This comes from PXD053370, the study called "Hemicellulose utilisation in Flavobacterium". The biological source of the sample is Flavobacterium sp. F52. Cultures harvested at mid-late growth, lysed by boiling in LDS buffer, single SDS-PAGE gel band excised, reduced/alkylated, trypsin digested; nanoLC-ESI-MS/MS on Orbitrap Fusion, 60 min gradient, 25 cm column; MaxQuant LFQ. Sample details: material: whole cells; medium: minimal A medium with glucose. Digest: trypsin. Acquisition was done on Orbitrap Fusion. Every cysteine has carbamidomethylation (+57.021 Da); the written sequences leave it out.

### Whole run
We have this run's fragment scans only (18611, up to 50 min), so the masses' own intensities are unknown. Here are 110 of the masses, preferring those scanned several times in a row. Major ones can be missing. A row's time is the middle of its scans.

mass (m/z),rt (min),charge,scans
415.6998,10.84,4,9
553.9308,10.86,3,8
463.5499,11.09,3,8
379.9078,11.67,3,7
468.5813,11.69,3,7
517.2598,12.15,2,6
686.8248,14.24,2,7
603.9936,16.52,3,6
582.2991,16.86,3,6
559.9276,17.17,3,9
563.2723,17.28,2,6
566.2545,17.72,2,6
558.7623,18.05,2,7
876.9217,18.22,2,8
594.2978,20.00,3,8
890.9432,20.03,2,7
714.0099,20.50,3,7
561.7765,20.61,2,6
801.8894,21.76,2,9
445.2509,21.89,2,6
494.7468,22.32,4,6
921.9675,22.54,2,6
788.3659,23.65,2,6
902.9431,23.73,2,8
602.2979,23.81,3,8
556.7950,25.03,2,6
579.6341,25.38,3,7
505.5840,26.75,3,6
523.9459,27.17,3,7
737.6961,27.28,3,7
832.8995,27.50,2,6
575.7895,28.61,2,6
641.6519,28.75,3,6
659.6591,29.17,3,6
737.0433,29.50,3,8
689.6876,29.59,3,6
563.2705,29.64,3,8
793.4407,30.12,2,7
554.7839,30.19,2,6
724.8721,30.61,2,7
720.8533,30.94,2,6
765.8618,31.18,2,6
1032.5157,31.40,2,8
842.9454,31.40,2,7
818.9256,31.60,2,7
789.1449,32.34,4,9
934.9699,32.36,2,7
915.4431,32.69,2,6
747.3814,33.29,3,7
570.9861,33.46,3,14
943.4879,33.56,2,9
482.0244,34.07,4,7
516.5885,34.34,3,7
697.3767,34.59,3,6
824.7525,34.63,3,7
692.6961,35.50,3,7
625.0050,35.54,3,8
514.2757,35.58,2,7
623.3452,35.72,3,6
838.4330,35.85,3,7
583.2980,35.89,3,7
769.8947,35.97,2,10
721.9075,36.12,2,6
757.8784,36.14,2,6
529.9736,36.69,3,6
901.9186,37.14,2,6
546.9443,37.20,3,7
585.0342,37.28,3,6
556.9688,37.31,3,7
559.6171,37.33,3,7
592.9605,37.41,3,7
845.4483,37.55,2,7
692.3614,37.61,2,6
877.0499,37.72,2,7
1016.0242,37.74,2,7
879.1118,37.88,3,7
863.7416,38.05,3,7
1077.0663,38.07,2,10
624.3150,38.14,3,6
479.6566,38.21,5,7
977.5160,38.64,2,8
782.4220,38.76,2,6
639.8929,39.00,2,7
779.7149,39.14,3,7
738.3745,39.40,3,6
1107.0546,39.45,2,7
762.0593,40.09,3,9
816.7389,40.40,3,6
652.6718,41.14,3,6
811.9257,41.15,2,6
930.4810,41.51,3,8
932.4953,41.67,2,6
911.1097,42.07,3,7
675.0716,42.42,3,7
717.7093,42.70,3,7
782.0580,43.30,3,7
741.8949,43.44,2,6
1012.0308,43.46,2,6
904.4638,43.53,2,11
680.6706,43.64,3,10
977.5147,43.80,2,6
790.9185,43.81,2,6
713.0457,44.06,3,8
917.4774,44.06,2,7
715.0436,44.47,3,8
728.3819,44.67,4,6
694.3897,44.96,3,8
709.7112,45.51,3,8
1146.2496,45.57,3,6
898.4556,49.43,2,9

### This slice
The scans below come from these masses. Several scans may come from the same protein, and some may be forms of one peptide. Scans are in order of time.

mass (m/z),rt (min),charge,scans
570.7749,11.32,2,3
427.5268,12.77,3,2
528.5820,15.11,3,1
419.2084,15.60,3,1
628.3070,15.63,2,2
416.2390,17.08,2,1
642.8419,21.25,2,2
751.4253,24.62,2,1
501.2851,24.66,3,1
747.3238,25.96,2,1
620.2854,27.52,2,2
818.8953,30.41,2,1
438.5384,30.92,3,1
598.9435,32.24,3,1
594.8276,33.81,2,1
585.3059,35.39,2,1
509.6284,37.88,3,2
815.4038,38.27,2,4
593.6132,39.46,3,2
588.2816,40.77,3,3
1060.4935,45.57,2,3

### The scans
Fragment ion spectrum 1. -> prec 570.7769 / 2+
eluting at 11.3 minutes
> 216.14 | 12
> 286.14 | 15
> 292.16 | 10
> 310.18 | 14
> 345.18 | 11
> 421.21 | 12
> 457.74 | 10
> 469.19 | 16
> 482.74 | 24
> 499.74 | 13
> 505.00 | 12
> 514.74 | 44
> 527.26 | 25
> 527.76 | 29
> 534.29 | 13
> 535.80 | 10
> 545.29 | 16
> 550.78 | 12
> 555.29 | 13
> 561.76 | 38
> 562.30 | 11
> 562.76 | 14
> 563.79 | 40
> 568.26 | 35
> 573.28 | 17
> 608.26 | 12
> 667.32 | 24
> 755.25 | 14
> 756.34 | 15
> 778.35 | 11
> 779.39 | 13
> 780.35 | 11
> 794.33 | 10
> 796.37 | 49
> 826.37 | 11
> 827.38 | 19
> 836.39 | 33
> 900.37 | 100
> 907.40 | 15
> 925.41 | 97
Candidate: SKEEVEEYK
Confidence: 90%
Ion assignments: y2 (310.18), y4 (568.26), y5 (667.32), y6 (796.37), y7 (925.41), y8^2+ (527.26), b2 (216.14), b3 (345.18), b5 (573.28), y2-18 (292.16), y3-18 (421.21), y6-18 (778.35), y7-18 (907.40), b5-18 (555.29), a5 (545.29), p-18^2+ (561.76), y8^2+ M+1 (527.76)

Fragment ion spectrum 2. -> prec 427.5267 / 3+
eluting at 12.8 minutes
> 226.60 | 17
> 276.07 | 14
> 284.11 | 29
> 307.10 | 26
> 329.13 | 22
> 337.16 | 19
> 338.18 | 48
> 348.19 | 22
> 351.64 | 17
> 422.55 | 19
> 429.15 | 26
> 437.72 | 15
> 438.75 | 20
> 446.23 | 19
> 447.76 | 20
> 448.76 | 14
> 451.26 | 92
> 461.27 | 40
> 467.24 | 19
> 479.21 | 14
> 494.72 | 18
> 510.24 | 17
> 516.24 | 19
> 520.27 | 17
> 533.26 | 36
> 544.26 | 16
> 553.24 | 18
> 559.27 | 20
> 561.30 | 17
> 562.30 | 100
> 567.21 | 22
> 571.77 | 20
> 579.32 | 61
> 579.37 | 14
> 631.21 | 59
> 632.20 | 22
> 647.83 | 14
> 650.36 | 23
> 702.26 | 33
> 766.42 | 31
Candidate: GHSM[Oxidation]SDAQLYR
Confidence: 99%
Ion assignments: y2 (338.18), y3 (451.26), y4 (579.32), y5 (650.36), b4 (429.15), b6 (631.21), b7 (702.26), y4-17 (562.30), b6-64 (567.21), b6-18^2+ (307.10)

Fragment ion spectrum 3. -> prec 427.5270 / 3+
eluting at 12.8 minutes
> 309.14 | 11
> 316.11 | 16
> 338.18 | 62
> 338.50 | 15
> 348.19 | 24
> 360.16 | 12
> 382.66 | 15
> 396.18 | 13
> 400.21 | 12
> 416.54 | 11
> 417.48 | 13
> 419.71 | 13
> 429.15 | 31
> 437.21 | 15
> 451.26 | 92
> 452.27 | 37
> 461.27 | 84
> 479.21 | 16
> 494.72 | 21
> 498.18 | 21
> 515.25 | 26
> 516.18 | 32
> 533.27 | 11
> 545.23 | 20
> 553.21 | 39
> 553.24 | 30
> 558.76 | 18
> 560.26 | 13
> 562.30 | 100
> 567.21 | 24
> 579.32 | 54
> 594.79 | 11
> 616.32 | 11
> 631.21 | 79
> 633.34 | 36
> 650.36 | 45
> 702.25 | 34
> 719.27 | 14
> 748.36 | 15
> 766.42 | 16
Same precursor as scan 2 and at about the same time. Recurring here: that scan's b4, b6, b7, y2, y3, y4 and y5.
Candidate: GHSM[Oxidation]SDAQLYR
Confidence: 99%
Ion assignments: y2 (338.18), y3 (451.26), y4 (579.32), y5 (650.36), b4 (429.15), b5 (516.18), b6 (631.21), b6^2+ (316.11), b7 (702.25), y4-17 (562.30), y5-17 (633.34), y6-17 (748.36), b5-18 (498.18), b6-64 (567.21)

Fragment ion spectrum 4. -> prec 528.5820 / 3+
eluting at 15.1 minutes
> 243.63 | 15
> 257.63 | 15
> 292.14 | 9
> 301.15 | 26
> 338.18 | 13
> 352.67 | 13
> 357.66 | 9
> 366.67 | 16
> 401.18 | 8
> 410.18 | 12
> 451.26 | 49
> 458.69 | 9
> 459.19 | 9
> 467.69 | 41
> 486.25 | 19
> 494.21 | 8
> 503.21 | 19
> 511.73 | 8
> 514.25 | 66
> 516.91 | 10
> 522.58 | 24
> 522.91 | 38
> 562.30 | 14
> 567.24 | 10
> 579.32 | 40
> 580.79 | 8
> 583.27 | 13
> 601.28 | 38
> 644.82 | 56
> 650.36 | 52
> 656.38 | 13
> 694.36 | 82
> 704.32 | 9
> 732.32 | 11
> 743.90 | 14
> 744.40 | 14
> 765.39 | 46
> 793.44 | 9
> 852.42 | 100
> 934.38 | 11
Compared with scan 3, this peptide measures about 303.16 Da heavier. The peaks in common include scan 3's y2, y3, y4 and y5. Moved by the same mass, divided by the ion's charge: that scan's b4 to 732.32 (b6 here), b6 to 934.38 (b8 here), b6^2+ to 467.69 (b8^2+ here).
Candidate: YRGHSMSDAQLYR
Confidence: 99%
Ion assignments: y2 (338.18), y3 (451.26), y4 (579.32), y5 (650.36), y6 (765.39), y7 (852.42), b4 (514.25), b4^2+ (257.63), b5 (601.28), b5^2+ (301.15), b6 (732.32), b6^2+ (366.67), b7^2+ (410.18), b8 (934.38), b8^2+ (467.69), b9^2+ (503.21), b10^2+ (567.24), y4-17 (562.30), b5-18 (583.27), b5-18^2+ (292.14), b6-18^2+ (357.66), b7-18^2+ (401.18), b8-18^2+ (458.69), b9-18^2+ (494.21), a4 (486.25), a6 (704.32), p-18^3+ (522.58), p-17^3+ (522.91), b8-18^2+ M+1 (459.19)

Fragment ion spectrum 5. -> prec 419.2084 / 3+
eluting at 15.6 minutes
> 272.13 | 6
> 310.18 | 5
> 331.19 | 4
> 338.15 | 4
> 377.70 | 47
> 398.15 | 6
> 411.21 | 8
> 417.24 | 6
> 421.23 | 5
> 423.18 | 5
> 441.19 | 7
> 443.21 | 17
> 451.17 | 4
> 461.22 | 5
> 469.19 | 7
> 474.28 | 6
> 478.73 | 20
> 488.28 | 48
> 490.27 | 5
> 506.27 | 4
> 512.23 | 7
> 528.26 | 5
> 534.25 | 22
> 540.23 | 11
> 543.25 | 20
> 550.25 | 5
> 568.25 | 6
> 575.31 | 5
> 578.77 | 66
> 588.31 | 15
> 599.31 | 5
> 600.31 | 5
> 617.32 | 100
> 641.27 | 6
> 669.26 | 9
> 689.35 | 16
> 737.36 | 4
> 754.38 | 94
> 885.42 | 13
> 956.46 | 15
Candidate: VAEAMHEAIER
Confidence: 99%
Ion assignments: y3 (417.24), y4 (488.28), y5 (617.32), y6 (754.38), y6^2+ (377.70), y7 (885.42), y7^2+ (443.21), y8 (956.46), y8^2+ (478.73), y9^2+ (543.25), y10^2+ (578.77), y5-18 (599.31), y6-17 (737.36), y9-18^2+ (534.25), int AEA (272.13), int MHE (398.15), int EAMH (469.19)

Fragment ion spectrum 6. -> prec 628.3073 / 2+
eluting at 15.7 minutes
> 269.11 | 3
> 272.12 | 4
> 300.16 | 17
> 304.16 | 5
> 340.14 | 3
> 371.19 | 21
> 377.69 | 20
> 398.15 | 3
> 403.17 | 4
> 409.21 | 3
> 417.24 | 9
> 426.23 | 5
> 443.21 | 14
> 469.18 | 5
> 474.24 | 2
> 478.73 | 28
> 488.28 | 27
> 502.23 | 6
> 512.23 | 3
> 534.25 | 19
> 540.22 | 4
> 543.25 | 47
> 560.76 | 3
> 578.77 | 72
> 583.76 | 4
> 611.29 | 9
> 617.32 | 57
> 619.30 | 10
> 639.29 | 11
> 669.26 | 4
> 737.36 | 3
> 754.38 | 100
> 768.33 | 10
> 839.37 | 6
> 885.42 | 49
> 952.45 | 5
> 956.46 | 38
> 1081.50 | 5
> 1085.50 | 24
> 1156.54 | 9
Same neutral mass as scan 5, in a different charge state and at about the same time. Shared peaks include scan 5's y6, y6^2+, y7, y7^2+, y8, y8^2+, y9^2+ and y10^2+.
Candidate: VAEAMHEAIER
Confidence: 99%
Ion assignments: y2 (304.16), y3 (417.24), y4 (488.28), y5 (617.32), y6 (754.38), y6^2+ (377.69), y7 (885.42), y7^2+ (443.21), y8 (956.46), y8^2+ (478.73), y9 (1085.50), y9^2+ (543.25), y10 (1156.54), y10^2+ (578.77), b3 (300.16), b4 (371.19), b5 (502.23), b6 (639.29), b7 (768.33), b8 (839.37), b9 (952.45), b10 (1081.50), y6-17 (737.36), y9-18^2+ (534.25), a5 (474.24), a6 (611.29), p-18^2+ (619.30), int MH (269.11), int AEA (272.12), int AMH (340.14), int MHE (398.15), int EAMH (469.18)

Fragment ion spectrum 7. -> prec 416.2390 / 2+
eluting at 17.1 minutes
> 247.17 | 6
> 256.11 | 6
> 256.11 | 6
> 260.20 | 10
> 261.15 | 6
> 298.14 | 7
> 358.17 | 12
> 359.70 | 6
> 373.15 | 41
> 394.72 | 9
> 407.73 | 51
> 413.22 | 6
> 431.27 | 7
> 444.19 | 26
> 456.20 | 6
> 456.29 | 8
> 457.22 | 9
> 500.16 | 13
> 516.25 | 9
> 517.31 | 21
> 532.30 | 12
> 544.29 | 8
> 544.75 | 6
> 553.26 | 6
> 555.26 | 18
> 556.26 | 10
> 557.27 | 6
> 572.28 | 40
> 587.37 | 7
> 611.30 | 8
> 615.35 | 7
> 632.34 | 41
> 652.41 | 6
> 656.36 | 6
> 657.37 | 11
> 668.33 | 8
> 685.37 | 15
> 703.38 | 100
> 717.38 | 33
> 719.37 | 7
Candidate: KGEWALK
Confidence: 80%
Ion assignments: y2 (260.20), y4 (517.31), y6 (703.38), b5 (572.28), b6 (685.37), b3-17 (298.14), b5-17 (555.26), b6-17 (668.33), a5 (544.29), a6 (657.37), p-17^2+ (407.73), int GEW (373.15), int GEWA (444.19)

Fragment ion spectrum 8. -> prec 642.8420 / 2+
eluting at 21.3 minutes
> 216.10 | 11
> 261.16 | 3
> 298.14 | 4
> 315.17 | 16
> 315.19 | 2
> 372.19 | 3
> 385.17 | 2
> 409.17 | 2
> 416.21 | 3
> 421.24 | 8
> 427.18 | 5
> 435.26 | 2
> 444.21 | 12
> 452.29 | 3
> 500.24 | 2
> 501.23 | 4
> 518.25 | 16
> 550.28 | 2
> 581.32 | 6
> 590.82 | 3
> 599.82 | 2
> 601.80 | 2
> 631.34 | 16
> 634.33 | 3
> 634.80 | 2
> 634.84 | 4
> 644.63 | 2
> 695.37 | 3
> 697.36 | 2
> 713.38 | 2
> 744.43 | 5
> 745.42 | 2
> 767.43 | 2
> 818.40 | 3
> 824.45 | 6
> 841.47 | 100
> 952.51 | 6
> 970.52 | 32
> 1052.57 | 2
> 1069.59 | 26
Candidate: SQVEPILQENK
Confidence: 99%
Ion assignments: y2 (261.16), y4 (518.25), y5 (631.34), y6 (744.43), y7 (841.47), y7^2+ (421.24), y8 (970.52), y9 (1069.59), b2 (216.10), b3 (315.17), b4 (444.21), b7 (767.43), y3-18 (372.19), y4-18 (500.24), y4-17 (501.23), y7-17 (824.45), y8-18 (952.51), y9-17 (1052.57), y10-17^2+ (590.82), b3-17 (298.14), b4-17 (427.18), a4 (416.21), p-17^2+ (634.33), int PILQ (452.29), int PILQE (581.32), int PILQEN (695.37)

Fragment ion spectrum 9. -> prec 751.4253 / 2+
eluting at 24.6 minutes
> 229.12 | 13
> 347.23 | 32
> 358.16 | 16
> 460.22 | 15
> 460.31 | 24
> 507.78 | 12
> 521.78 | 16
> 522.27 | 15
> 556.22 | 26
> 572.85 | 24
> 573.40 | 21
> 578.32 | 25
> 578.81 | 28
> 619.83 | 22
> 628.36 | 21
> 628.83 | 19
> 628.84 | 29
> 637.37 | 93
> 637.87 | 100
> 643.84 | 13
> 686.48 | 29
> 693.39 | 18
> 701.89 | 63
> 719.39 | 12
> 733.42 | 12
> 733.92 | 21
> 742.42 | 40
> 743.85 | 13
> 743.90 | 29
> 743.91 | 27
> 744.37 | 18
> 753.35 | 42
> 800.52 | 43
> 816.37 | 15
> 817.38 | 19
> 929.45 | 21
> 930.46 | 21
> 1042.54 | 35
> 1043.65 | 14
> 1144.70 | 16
Candidate: VEETDKNIIITVK
Confidence: 99%
Ion assignments: y3 (347.23), y4 (460.31), y5 (573.40), y6 (686.48), y7 (800.52), y9 (1043.65), y10 (1144.70), y10^2+ (572.85), y11^2+ (637.37), y12^2+ (701.89), b2 (229.12), b3 (358.16), b7 (816.37), b8 (929.45), b9 (1042.54), b9^2+ (521.78), b10^2+ (578.32), b11^2+ (628.84), y11-18^2+ (628.36), y12-17^2+ (693.39), b5-18 (556.22), b11-18^2+ (619.83), p-18^2+ (742.42), b10^2+ M+1 (578.81), y11^2+ M+1 (637.87), b8 M+1 (930.46)

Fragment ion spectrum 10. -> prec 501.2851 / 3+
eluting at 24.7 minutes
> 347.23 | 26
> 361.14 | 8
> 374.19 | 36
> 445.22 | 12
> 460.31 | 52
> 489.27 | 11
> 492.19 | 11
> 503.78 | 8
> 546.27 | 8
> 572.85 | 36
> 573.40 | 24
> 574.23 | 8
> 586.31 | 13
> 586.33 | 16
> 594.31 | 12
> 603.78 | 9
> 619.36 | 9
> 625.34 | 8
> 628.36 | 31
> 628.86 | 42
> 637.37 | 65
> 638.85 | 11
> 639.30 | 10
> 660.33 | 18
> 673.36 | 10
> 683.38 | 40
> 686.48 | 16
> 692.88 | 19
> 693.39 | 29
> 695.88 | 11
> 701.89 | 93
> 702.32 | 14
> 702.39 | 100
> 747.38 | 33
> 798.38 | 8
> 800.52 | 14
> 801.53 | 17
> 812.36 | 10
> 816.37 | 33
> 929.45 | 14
The same neutral mass as scan 9, at another charge and at about the same time. The peaks in common include scan 9's y3, y4, y5, y6, y7, y10^2+, y11^2+ and y12^2+.
Candidate: VEETDKNIIITVK
Confidence: 99%
Ion assignments: y3 (347.23), y4 (460.31), y5 (573.40), y6 (686.48), y7 (800.52), y10^2+ (572.85), y11^2+ (637.37), y12^2+ (701.89), b5 (574.23), b7 (816.37), b8 (929.45), y11-18^2+ (628.36), y11-17^2+ (628.86), y12-18^2+ (692.88), y12-18^2+ M+1 (693.39), y12^2+ M+1 (702.39)

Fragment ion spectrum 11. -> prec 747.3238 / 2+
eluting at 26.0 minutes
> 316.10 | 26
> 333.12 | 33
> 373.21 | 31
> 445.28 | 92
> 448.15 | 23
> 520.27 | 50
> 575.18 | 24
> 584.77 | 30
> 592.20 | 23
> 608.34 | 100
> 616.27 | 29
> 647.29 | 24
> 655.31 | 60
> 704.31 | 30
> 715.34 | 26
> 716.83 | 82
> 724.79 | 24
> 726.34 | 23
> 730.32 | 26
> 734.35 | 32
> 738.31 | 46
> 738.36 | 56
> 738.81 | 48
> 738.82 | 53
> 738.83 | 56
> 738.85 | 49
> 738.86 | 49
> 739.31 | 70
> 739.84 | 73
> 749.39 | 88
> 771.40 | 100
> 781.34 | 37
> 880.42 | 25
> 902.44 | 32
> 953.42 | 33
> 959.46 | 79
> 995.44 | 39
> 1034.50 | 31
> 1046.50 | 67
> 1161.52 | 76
Candidate: SNMDSGMYYGIQK
Confidence: 99%
Ion assignments: y4 (445.28), y5 (608.34), y6 (771.40), y7 (902.44), y8 (959.46), y9 (1046.50), y10 (1161.52), b3 (333.12), b6 (592.20), b3-17 (316.10), b6-17 (575.18), p-18^2+ (738.31), p-17^2+ (738.81)

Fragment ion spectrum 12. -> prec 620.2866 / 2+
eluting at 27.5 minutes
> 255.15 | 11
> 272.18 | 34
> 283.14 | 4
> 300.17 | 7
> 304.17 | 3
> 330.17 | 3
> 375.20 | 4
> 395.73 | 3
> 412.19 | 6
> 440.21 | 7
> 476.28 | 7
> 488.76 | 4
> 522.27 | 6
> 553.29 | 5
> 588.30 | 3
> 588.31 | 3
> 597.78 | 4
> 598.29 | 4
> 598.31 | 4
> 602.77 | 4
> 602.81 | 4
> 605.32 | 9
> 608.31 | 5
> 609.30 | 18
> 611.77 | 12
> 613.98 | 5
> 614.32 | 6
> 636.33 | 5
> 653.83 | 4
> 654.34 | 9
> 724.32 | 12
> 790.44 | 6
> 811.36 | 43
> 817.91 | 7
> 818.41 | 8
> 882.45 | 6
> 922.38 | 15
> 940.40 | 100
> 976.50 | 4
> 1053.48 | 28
Candidate: WIESDSFAER
Confidence: 99%
Ion assignments: y3 (375.20), y4 (522.27), y5 (609.30), y6 (724.32), y7 (811.36), y8 (940.40), y9 (1053.48), b2 (300.17), y8-18 (922.38), a2 (272.18), p-17^2+ (611.77), int IES (330.17)

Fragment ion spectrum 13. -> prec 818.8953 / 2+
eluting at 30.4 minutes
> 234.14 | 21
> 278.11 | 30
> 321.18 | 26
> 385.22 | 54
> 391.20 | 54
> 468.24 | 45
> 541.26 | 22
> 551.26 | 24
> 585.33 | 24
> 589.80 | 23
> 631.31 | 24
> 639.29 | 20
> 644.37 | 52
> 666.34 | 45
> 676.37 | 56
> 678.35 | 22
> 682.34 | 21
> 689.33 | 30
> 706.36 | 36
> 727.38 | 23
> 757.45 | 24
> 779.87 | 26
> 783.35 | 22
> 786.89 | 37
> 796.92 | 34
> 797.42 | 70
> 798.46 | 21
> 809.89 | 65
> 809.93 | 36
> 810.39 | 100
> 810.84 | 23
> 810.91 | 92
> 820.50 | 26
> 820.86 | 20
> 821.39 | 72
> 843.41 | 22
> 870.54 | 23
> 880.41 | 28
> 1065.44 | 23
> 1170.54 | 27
Candidate: RLDTVEEYYFSSK
Confidence: 99%
Ion assignments: y2 (234.14), y3 (321.18), y4 (468.24), y5 (631.31), b3 (385.22), b5 (585.33), b7 (843.41), p-18^2+ (809.89), p-17^2+ (810.39)

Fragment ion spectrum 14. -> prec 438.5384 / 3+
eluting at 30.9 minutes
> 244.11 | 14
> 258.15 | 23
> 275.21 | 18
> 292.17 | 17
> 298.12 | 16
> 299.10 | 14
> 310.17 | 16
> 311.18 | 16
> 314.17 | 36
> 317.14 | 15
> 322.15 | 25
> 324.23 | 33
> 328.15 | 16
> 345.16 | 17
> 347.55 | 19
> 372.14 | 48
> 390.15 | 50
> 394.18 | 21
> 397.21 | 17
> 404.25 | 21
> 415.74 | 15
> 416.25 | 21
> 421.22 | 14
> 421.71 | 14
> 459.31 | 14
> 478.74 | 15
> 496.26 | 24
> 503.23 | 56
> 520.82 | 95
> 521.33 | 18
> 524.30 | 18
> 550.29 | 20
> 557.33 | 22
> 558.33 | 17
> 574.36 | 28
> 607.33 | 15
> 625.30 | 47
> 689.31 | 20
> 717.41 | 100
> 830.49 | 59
Candidate: HHDIWEWYK
Confidence: 99%
Ion assignments: y2 (310.17), y3 (496.26), y4 (625.30), b3 (390.15), b4 (503.23), b5 (689.31), b5^2+ (345.16), y2-18 (292.17), b3-18 (372.14)

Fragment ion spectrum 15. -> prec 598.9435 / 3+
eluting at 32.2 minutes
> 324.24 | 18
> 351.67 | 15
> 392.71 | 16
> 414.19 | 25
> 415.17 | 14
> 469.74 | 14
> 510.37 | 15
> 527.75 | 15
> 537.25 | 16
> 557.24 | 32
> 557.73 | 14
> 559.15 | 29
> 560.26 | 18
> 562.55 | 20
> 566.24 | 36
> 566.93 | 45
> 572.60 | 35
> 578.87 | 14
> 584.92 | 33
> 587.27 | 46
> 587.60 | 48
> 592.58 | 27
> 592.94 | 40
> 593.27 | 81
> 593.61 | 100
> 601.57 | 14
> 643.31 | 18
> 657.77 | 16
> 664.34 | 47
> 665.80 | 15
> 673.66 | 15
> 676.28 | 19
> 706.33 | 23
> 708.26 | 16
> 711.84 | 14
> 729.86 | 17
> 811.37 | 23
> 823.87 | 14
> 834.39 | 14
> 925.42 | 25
Candidate: QGSLHEAFNM[Oxidation]AM[Oxidation]LWK
Confidence: 60%
Ion assignments: y5 (664.34), y6 (811.37), y7 (925.42), b10^2+ (566.24), b10-18^2+ (557.24), b10-17^2+ (557.73), p-18^3+ (592.94), p-17^3+ (593.27), p-17^3+ M+1 (593.61)

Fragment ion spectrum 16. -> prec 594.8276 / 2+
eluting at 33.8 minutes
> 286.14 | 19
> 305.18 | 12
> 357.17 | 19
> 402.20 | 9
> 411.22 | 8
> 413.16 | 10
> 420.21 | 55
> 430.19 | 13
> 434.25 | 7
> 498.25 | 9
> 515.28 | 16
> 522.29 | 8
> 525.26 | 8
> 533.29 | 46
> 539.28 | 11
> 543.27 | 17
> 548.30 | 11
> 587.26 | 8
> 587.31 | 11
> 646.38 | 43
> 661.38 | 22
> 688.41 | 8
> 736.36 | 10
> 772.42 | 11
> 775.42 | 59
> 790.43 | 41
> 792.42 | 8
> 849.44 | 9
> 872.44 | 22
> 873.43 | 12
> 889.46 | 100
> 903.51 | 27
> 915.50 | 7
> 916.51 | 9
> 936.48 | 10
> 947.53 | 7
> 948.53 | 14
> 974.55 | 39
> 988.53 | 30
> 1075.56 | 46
Candidate: DVALELNSLSK
Confidence: 99%
Ion assignments: y4 (434.25), y5 (548.30), y6 (661.38), y7 (790.43), y8 (903.51), y9 (974.55), b3 (286.14), y7-18 (772.42), int ELN (357.17), int NSLS (402.20)

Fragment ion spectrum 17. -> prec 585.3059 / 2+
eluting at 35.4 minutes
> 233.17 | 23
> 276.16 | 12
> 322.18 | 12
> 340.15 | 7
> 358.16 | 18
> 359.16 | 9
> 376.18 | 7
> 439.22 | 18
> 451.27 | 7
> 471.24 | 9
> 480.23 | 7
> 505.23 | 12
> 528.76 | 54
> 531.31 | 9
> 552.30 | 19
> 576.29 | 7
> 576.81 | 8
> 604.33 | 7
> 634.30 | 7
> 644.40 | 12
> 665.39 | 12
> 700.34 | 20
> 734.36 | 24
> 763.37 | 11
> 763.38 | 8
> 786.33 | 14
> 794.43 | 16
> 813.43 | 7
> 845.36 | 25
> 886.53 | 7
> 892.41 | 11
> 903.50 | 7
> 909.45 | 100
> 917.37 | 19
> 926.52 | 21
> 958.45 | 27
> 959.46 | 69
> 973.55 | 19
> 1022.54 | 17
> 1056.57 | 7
Candidate: FIDEILYEK
Confidence: 99%
Ion assignments: y2 (276.16), y3 (439.22), y4 (552.30), y5 (665.39), y6 (794.43), y7 (909.45), y8 (1022.54), b3 (376.18), b4 (505.23), y7-17 (892.41), a2 (233.17), p-18^2+ (576.29), int IDE-18 (340.15), int IDE (358.16), int IDEI (471.24)

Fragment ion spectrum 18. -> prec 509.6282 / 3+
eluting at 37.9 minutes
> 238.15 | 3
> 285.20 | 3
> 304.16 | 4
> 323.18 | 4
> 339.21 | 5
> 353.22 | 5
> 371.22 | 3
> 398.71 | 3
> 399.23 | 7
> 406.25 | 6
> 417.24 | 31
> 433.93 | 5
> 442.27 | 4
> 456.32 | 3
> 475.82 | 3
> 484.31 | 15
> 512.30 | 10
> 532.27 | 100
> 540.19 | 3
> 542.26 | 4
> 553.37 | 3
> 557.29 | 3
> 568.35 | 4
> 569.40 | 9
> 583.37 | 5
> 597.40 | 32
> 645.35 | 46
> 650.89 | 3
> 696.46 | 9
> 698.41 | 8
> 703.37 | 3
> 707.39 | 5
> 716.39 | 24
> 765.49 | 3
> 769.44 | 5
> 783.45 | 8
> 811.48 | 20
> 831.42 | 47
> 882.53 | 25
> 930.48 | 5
Candidate: IKEIIVDALDIER
Confidence: 99%
Ion assignments: y2 (304.16), y3 (417.24), y4 (532.27), y5 (645.35), y5^2+ (323.18), y6 (716.39), y7 (831.42), y8 (930.48), y12^2+ (707.39), b3 (371.22), b4 (484.31), b5 (597.40), b6 (696.46), b7 (811.48), b7^2+ (406.25), b8 (882.53), y3-18 (399.23), y12-18^2+ (698.41), b3-18 (353.22), a4 (456.32), a5 (569.40)

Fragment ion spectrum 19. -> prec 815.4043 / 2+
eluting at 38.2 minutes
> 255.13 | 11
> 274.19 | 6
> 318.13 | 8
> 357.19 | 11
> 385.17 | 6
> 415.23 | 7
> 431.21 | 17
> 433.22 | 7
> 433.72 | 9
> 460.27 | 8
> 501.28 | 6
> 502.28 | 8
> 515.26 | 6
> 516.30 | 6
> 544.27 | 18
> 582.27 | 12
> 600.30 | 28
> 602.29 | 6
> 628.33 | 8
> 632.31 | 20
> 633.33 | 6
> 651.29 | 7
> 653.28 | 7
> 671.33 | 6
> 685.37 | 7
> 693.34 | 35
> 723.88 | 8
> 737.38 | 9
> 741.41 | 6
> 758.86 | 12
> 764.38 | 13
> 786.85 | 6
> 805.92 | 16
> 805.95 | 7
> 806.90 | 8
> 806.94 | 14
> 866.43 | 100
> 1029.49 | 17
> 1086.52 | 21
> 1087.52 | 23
Candidate: IMWLGYPHMPTGAR
Confidence: 99%
Ion assignments: y5 (501.28), y6 (632.31), y8 (866.43), y8^2+ (433.72), y9 (1029.49), y9^2+ (515.26), y10 (1086.52), y11^2+ (600.30), y12^2+ (693.34), y13^2+ (758.86), b3 (431.21), b6 (764.38), p-17^2+ (806.90), int MW (318.13), y10 M+1 (1087.52)

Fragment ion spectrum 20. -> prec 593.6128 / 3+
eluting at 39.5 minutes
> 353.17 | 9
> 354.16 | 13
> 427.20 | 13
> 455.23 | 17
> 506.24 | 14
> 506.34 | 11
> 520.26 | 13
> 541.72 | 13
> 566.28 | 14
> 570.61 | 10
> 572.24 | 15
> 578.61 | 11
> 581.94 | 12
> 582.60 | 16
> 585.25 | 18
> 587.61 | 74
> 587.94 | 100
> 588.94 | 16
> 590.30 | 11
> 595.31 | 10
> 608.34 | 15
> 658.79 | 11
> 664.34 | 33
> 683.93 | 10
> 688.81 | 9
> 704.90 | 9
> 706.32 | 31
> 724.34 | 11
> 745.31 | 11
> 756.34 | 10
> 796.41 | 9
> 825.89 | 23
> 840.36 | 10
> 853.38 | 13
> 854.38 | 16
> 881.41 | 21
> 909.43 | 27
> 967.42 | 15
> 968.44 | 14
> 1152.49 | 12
Candidate: QGSLHEAFNMAM[Oxidation]LWK
Confidence: 55%
Ion assignments: y5 (664.34), y7 (909.43), y14^2+ (825.89), y11-17^2+ (688.81), b5-17 (506.24), b7-17 (706.32), b7-18^2+ (353.17), b8-17 (853.38), b8-17^2+ (427.20), b9-17 (967.42), b11-17^2+ (585.25), b12-17^2+ (658.79), p-18^3+ (587.61), p-17^3+ (587.94)

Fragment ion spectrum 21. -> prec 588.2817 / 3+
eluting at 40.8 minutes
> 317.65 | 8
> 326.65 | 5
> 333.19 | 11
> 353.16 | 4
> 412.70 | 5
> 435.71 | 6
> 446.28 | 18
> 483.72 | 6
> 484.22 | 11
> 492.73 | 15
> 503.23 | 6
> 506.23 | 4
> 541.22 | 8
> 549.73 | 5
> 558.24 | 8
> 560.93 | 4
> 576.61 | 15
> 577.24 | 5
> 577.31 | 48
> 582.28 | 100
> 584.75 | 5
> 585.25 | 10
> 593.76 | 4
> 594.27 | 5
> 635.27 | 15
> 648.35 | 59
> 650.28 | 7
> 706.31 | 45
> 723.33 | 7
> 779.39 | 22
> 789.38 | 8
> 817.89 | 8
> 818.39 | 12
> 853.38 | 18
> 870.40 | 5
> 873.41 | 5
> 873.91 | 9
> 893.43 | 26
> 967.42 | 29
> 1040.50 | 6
Candidate: QGSLHEAFNMAMLWK
Confidence: 99%
Ion assignments: y2 (333.19), y3 (446.28), y4 (577.31), y5 (648.35), y6 (779.39), y7 (893.43), y8 (1040.50), y13^2+ (789.38), y14^2+ (817.89), b6^2+ (326.65), b7 (723.33), b8 (870.40), b8^2+ (435.71), b9^2+ (492.73), b10^2+ (558.24), b11^2+ (593.76), b5-17 (506.23), b6-17 (635.27), b6-18^2+ (317.65), b7-17 (706.31), b7-18^2+ (353.16), b8-17 (853.38), b9-17 (967.42), b9-18^2+ (483.72), b9-17^2+ (484.22), b10-17^2+ (549.73), b11-18^2+ (584.75), b11-17^2+ (585.25), b12-18^2+ (650.28), p-18^3+ (582.28), b11^2+ M+1 (594.27), y14^2+ M+1 (818.39)

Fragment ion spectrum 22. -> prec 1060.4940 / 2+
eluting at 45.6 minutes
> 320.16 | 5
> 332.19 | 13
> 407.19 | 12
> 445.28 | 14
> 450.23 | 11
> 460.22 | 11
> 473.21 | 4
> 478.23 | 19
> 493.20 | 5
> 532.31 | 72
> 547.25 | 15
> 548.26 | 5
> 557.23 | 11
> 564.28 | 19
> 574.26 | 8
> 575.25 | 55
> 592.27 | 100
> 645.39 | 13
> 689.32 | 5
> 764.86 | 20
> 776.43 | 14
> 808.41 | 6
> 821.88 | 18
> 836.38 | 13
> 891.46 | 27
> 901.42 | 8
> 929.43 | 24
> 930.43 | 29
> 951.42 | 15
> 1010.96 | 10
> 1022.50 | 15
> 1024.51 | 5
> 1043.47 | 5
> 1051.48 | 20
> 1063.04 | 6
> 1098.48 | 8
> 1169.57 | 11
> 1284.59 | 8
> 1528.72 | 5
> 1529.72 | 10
Candidate: VYGSANPFDFMDMISLQGK
Confidence: 99%
Ion assignments: y3 (332.19), y4 (445.28), y5 (532.31), y6 (645.39), y7 (776.43), y8 (891.46), y9 (1022.50), y10 (1169.57), y11 (1284.59), y13 (1528.72), y13^2+ (764.86), y14^2+ (821.88), y17^2+ (929.43), y18^2+ (1010.96), b3 (320.16), b4 (407.19), b5 (478.23), b6 (592.27), b7 (689.32), b8 (836.38), b9 (951.42), b10 (1098.48), b5-18 (460.22), b6-18 (574.26), b6-17 (575.25), a5 (450.23), a6 (564.28), p-18^2+ (1051.48)

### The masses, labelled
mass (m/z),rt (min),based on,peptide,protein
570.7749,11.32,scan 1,SKEEVEEYK,acoA
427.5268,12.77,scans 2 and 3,GHSM[Oxidation]SDAQLYR,acoA
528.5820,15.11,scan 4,YRGHSMSDAQLYR,acoA
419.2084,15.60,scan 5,VAEAMHEAIER,acoA
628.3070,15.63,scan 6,VAEAMHEAIER,acoA
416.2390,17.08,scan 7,KGEWALK (uncertain),"ribonucleoside-diphosphate reductase (A0A1G5K716), if the peptide is right"
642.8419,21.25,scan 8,SQVEPILQENK,ribonucleoside-diphosphate reductase (A0A1G5K716)
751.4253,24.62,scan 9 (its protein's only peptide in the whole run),VEETDKNIIITVK,PrcB C-terminal domain-containing protein (A0AAC9D3P0) (rests on one peptide)
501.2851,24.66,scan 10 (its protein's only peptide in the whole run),VEETDKNIIITVK,PrcB C-terminal domain-containing protein (A0AAC9D3P0) (rests on one peptide)
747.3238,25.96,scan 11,SNMDSGMYYGIQK,Aminotransferase (A0ABY0M669)
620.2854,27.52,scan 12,WIESDSFAER,ribonucleoside-diphosphate reductase (A0A1G5K716)
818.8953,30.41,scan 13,RLDTVEEYYFSSK,Aminotransferase (A0ABY0M669)
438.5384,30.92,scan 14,HHDIWEWYK,ribonucleoside-diphosphate reductase (A0A1G5K716)
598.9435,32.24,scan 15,QGSLHEAFNM[Oxidation]AM[Oxidation]LWK (uncertain),"acoA, if the peptide is right"
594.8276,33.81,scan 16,DVALELNSLSK,Aminotransferase (A0ABY0M669)
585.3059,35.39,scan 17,FIDEILYEK,Aminotransferase (A0ABY0M669)
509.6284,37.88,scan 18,IKEIIVDALDIER,ribonucleoside-diphosphate reductase (A0A1G5K716)
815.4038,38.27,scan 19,IMWLGYPHMPTGAR,Aminotransferase (A0ABY0M669)
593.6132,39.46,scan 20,QGSLHEAFNMAM[Oxidation]LWK (uncertain),"acoA, if the peptide is right"
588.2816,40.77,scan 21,QGSLHEAFNMAMLWK,acoA
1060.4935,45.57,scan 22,VYGSANPFDFMDMISLQGK,ribonucleoside-diphosphate reductase (A0A1G5K716)

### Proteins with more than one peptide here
- Scans 1, 2, 3, 4, 5, 6 and 21: 5 peptides of Pyruvate dehydrogenase E1 component subunit alpha (acoA, A0AAC9D001, Flavobacterium anhuiense). These scans cover residues 152-166, 215-225 and 242-263 of its 332 residues. Scans 15 and 20 may belong here too.
- Scans 8, 12, 14, 18 and 22: 5 peptides of ribonucleoside-diphosphate reductase (nrdB_1, A0A1G5K716, Flavobacterium anhuiense). These scans cover residues 2-12, 22-30, 149-158, 224-236 and 275-293 of its 325 residues. Scan 7 may belong here too.
- Scans 11, 13, 16, 17 and 19: 5 peptides of Aminotransferase (SAMN02927916_4340, A0ABY0M669, Flavobacterium anhuiense). These scans cover residues 7-19, 169-182, 227-237, 264-276 and 337-345 of its 381 residues.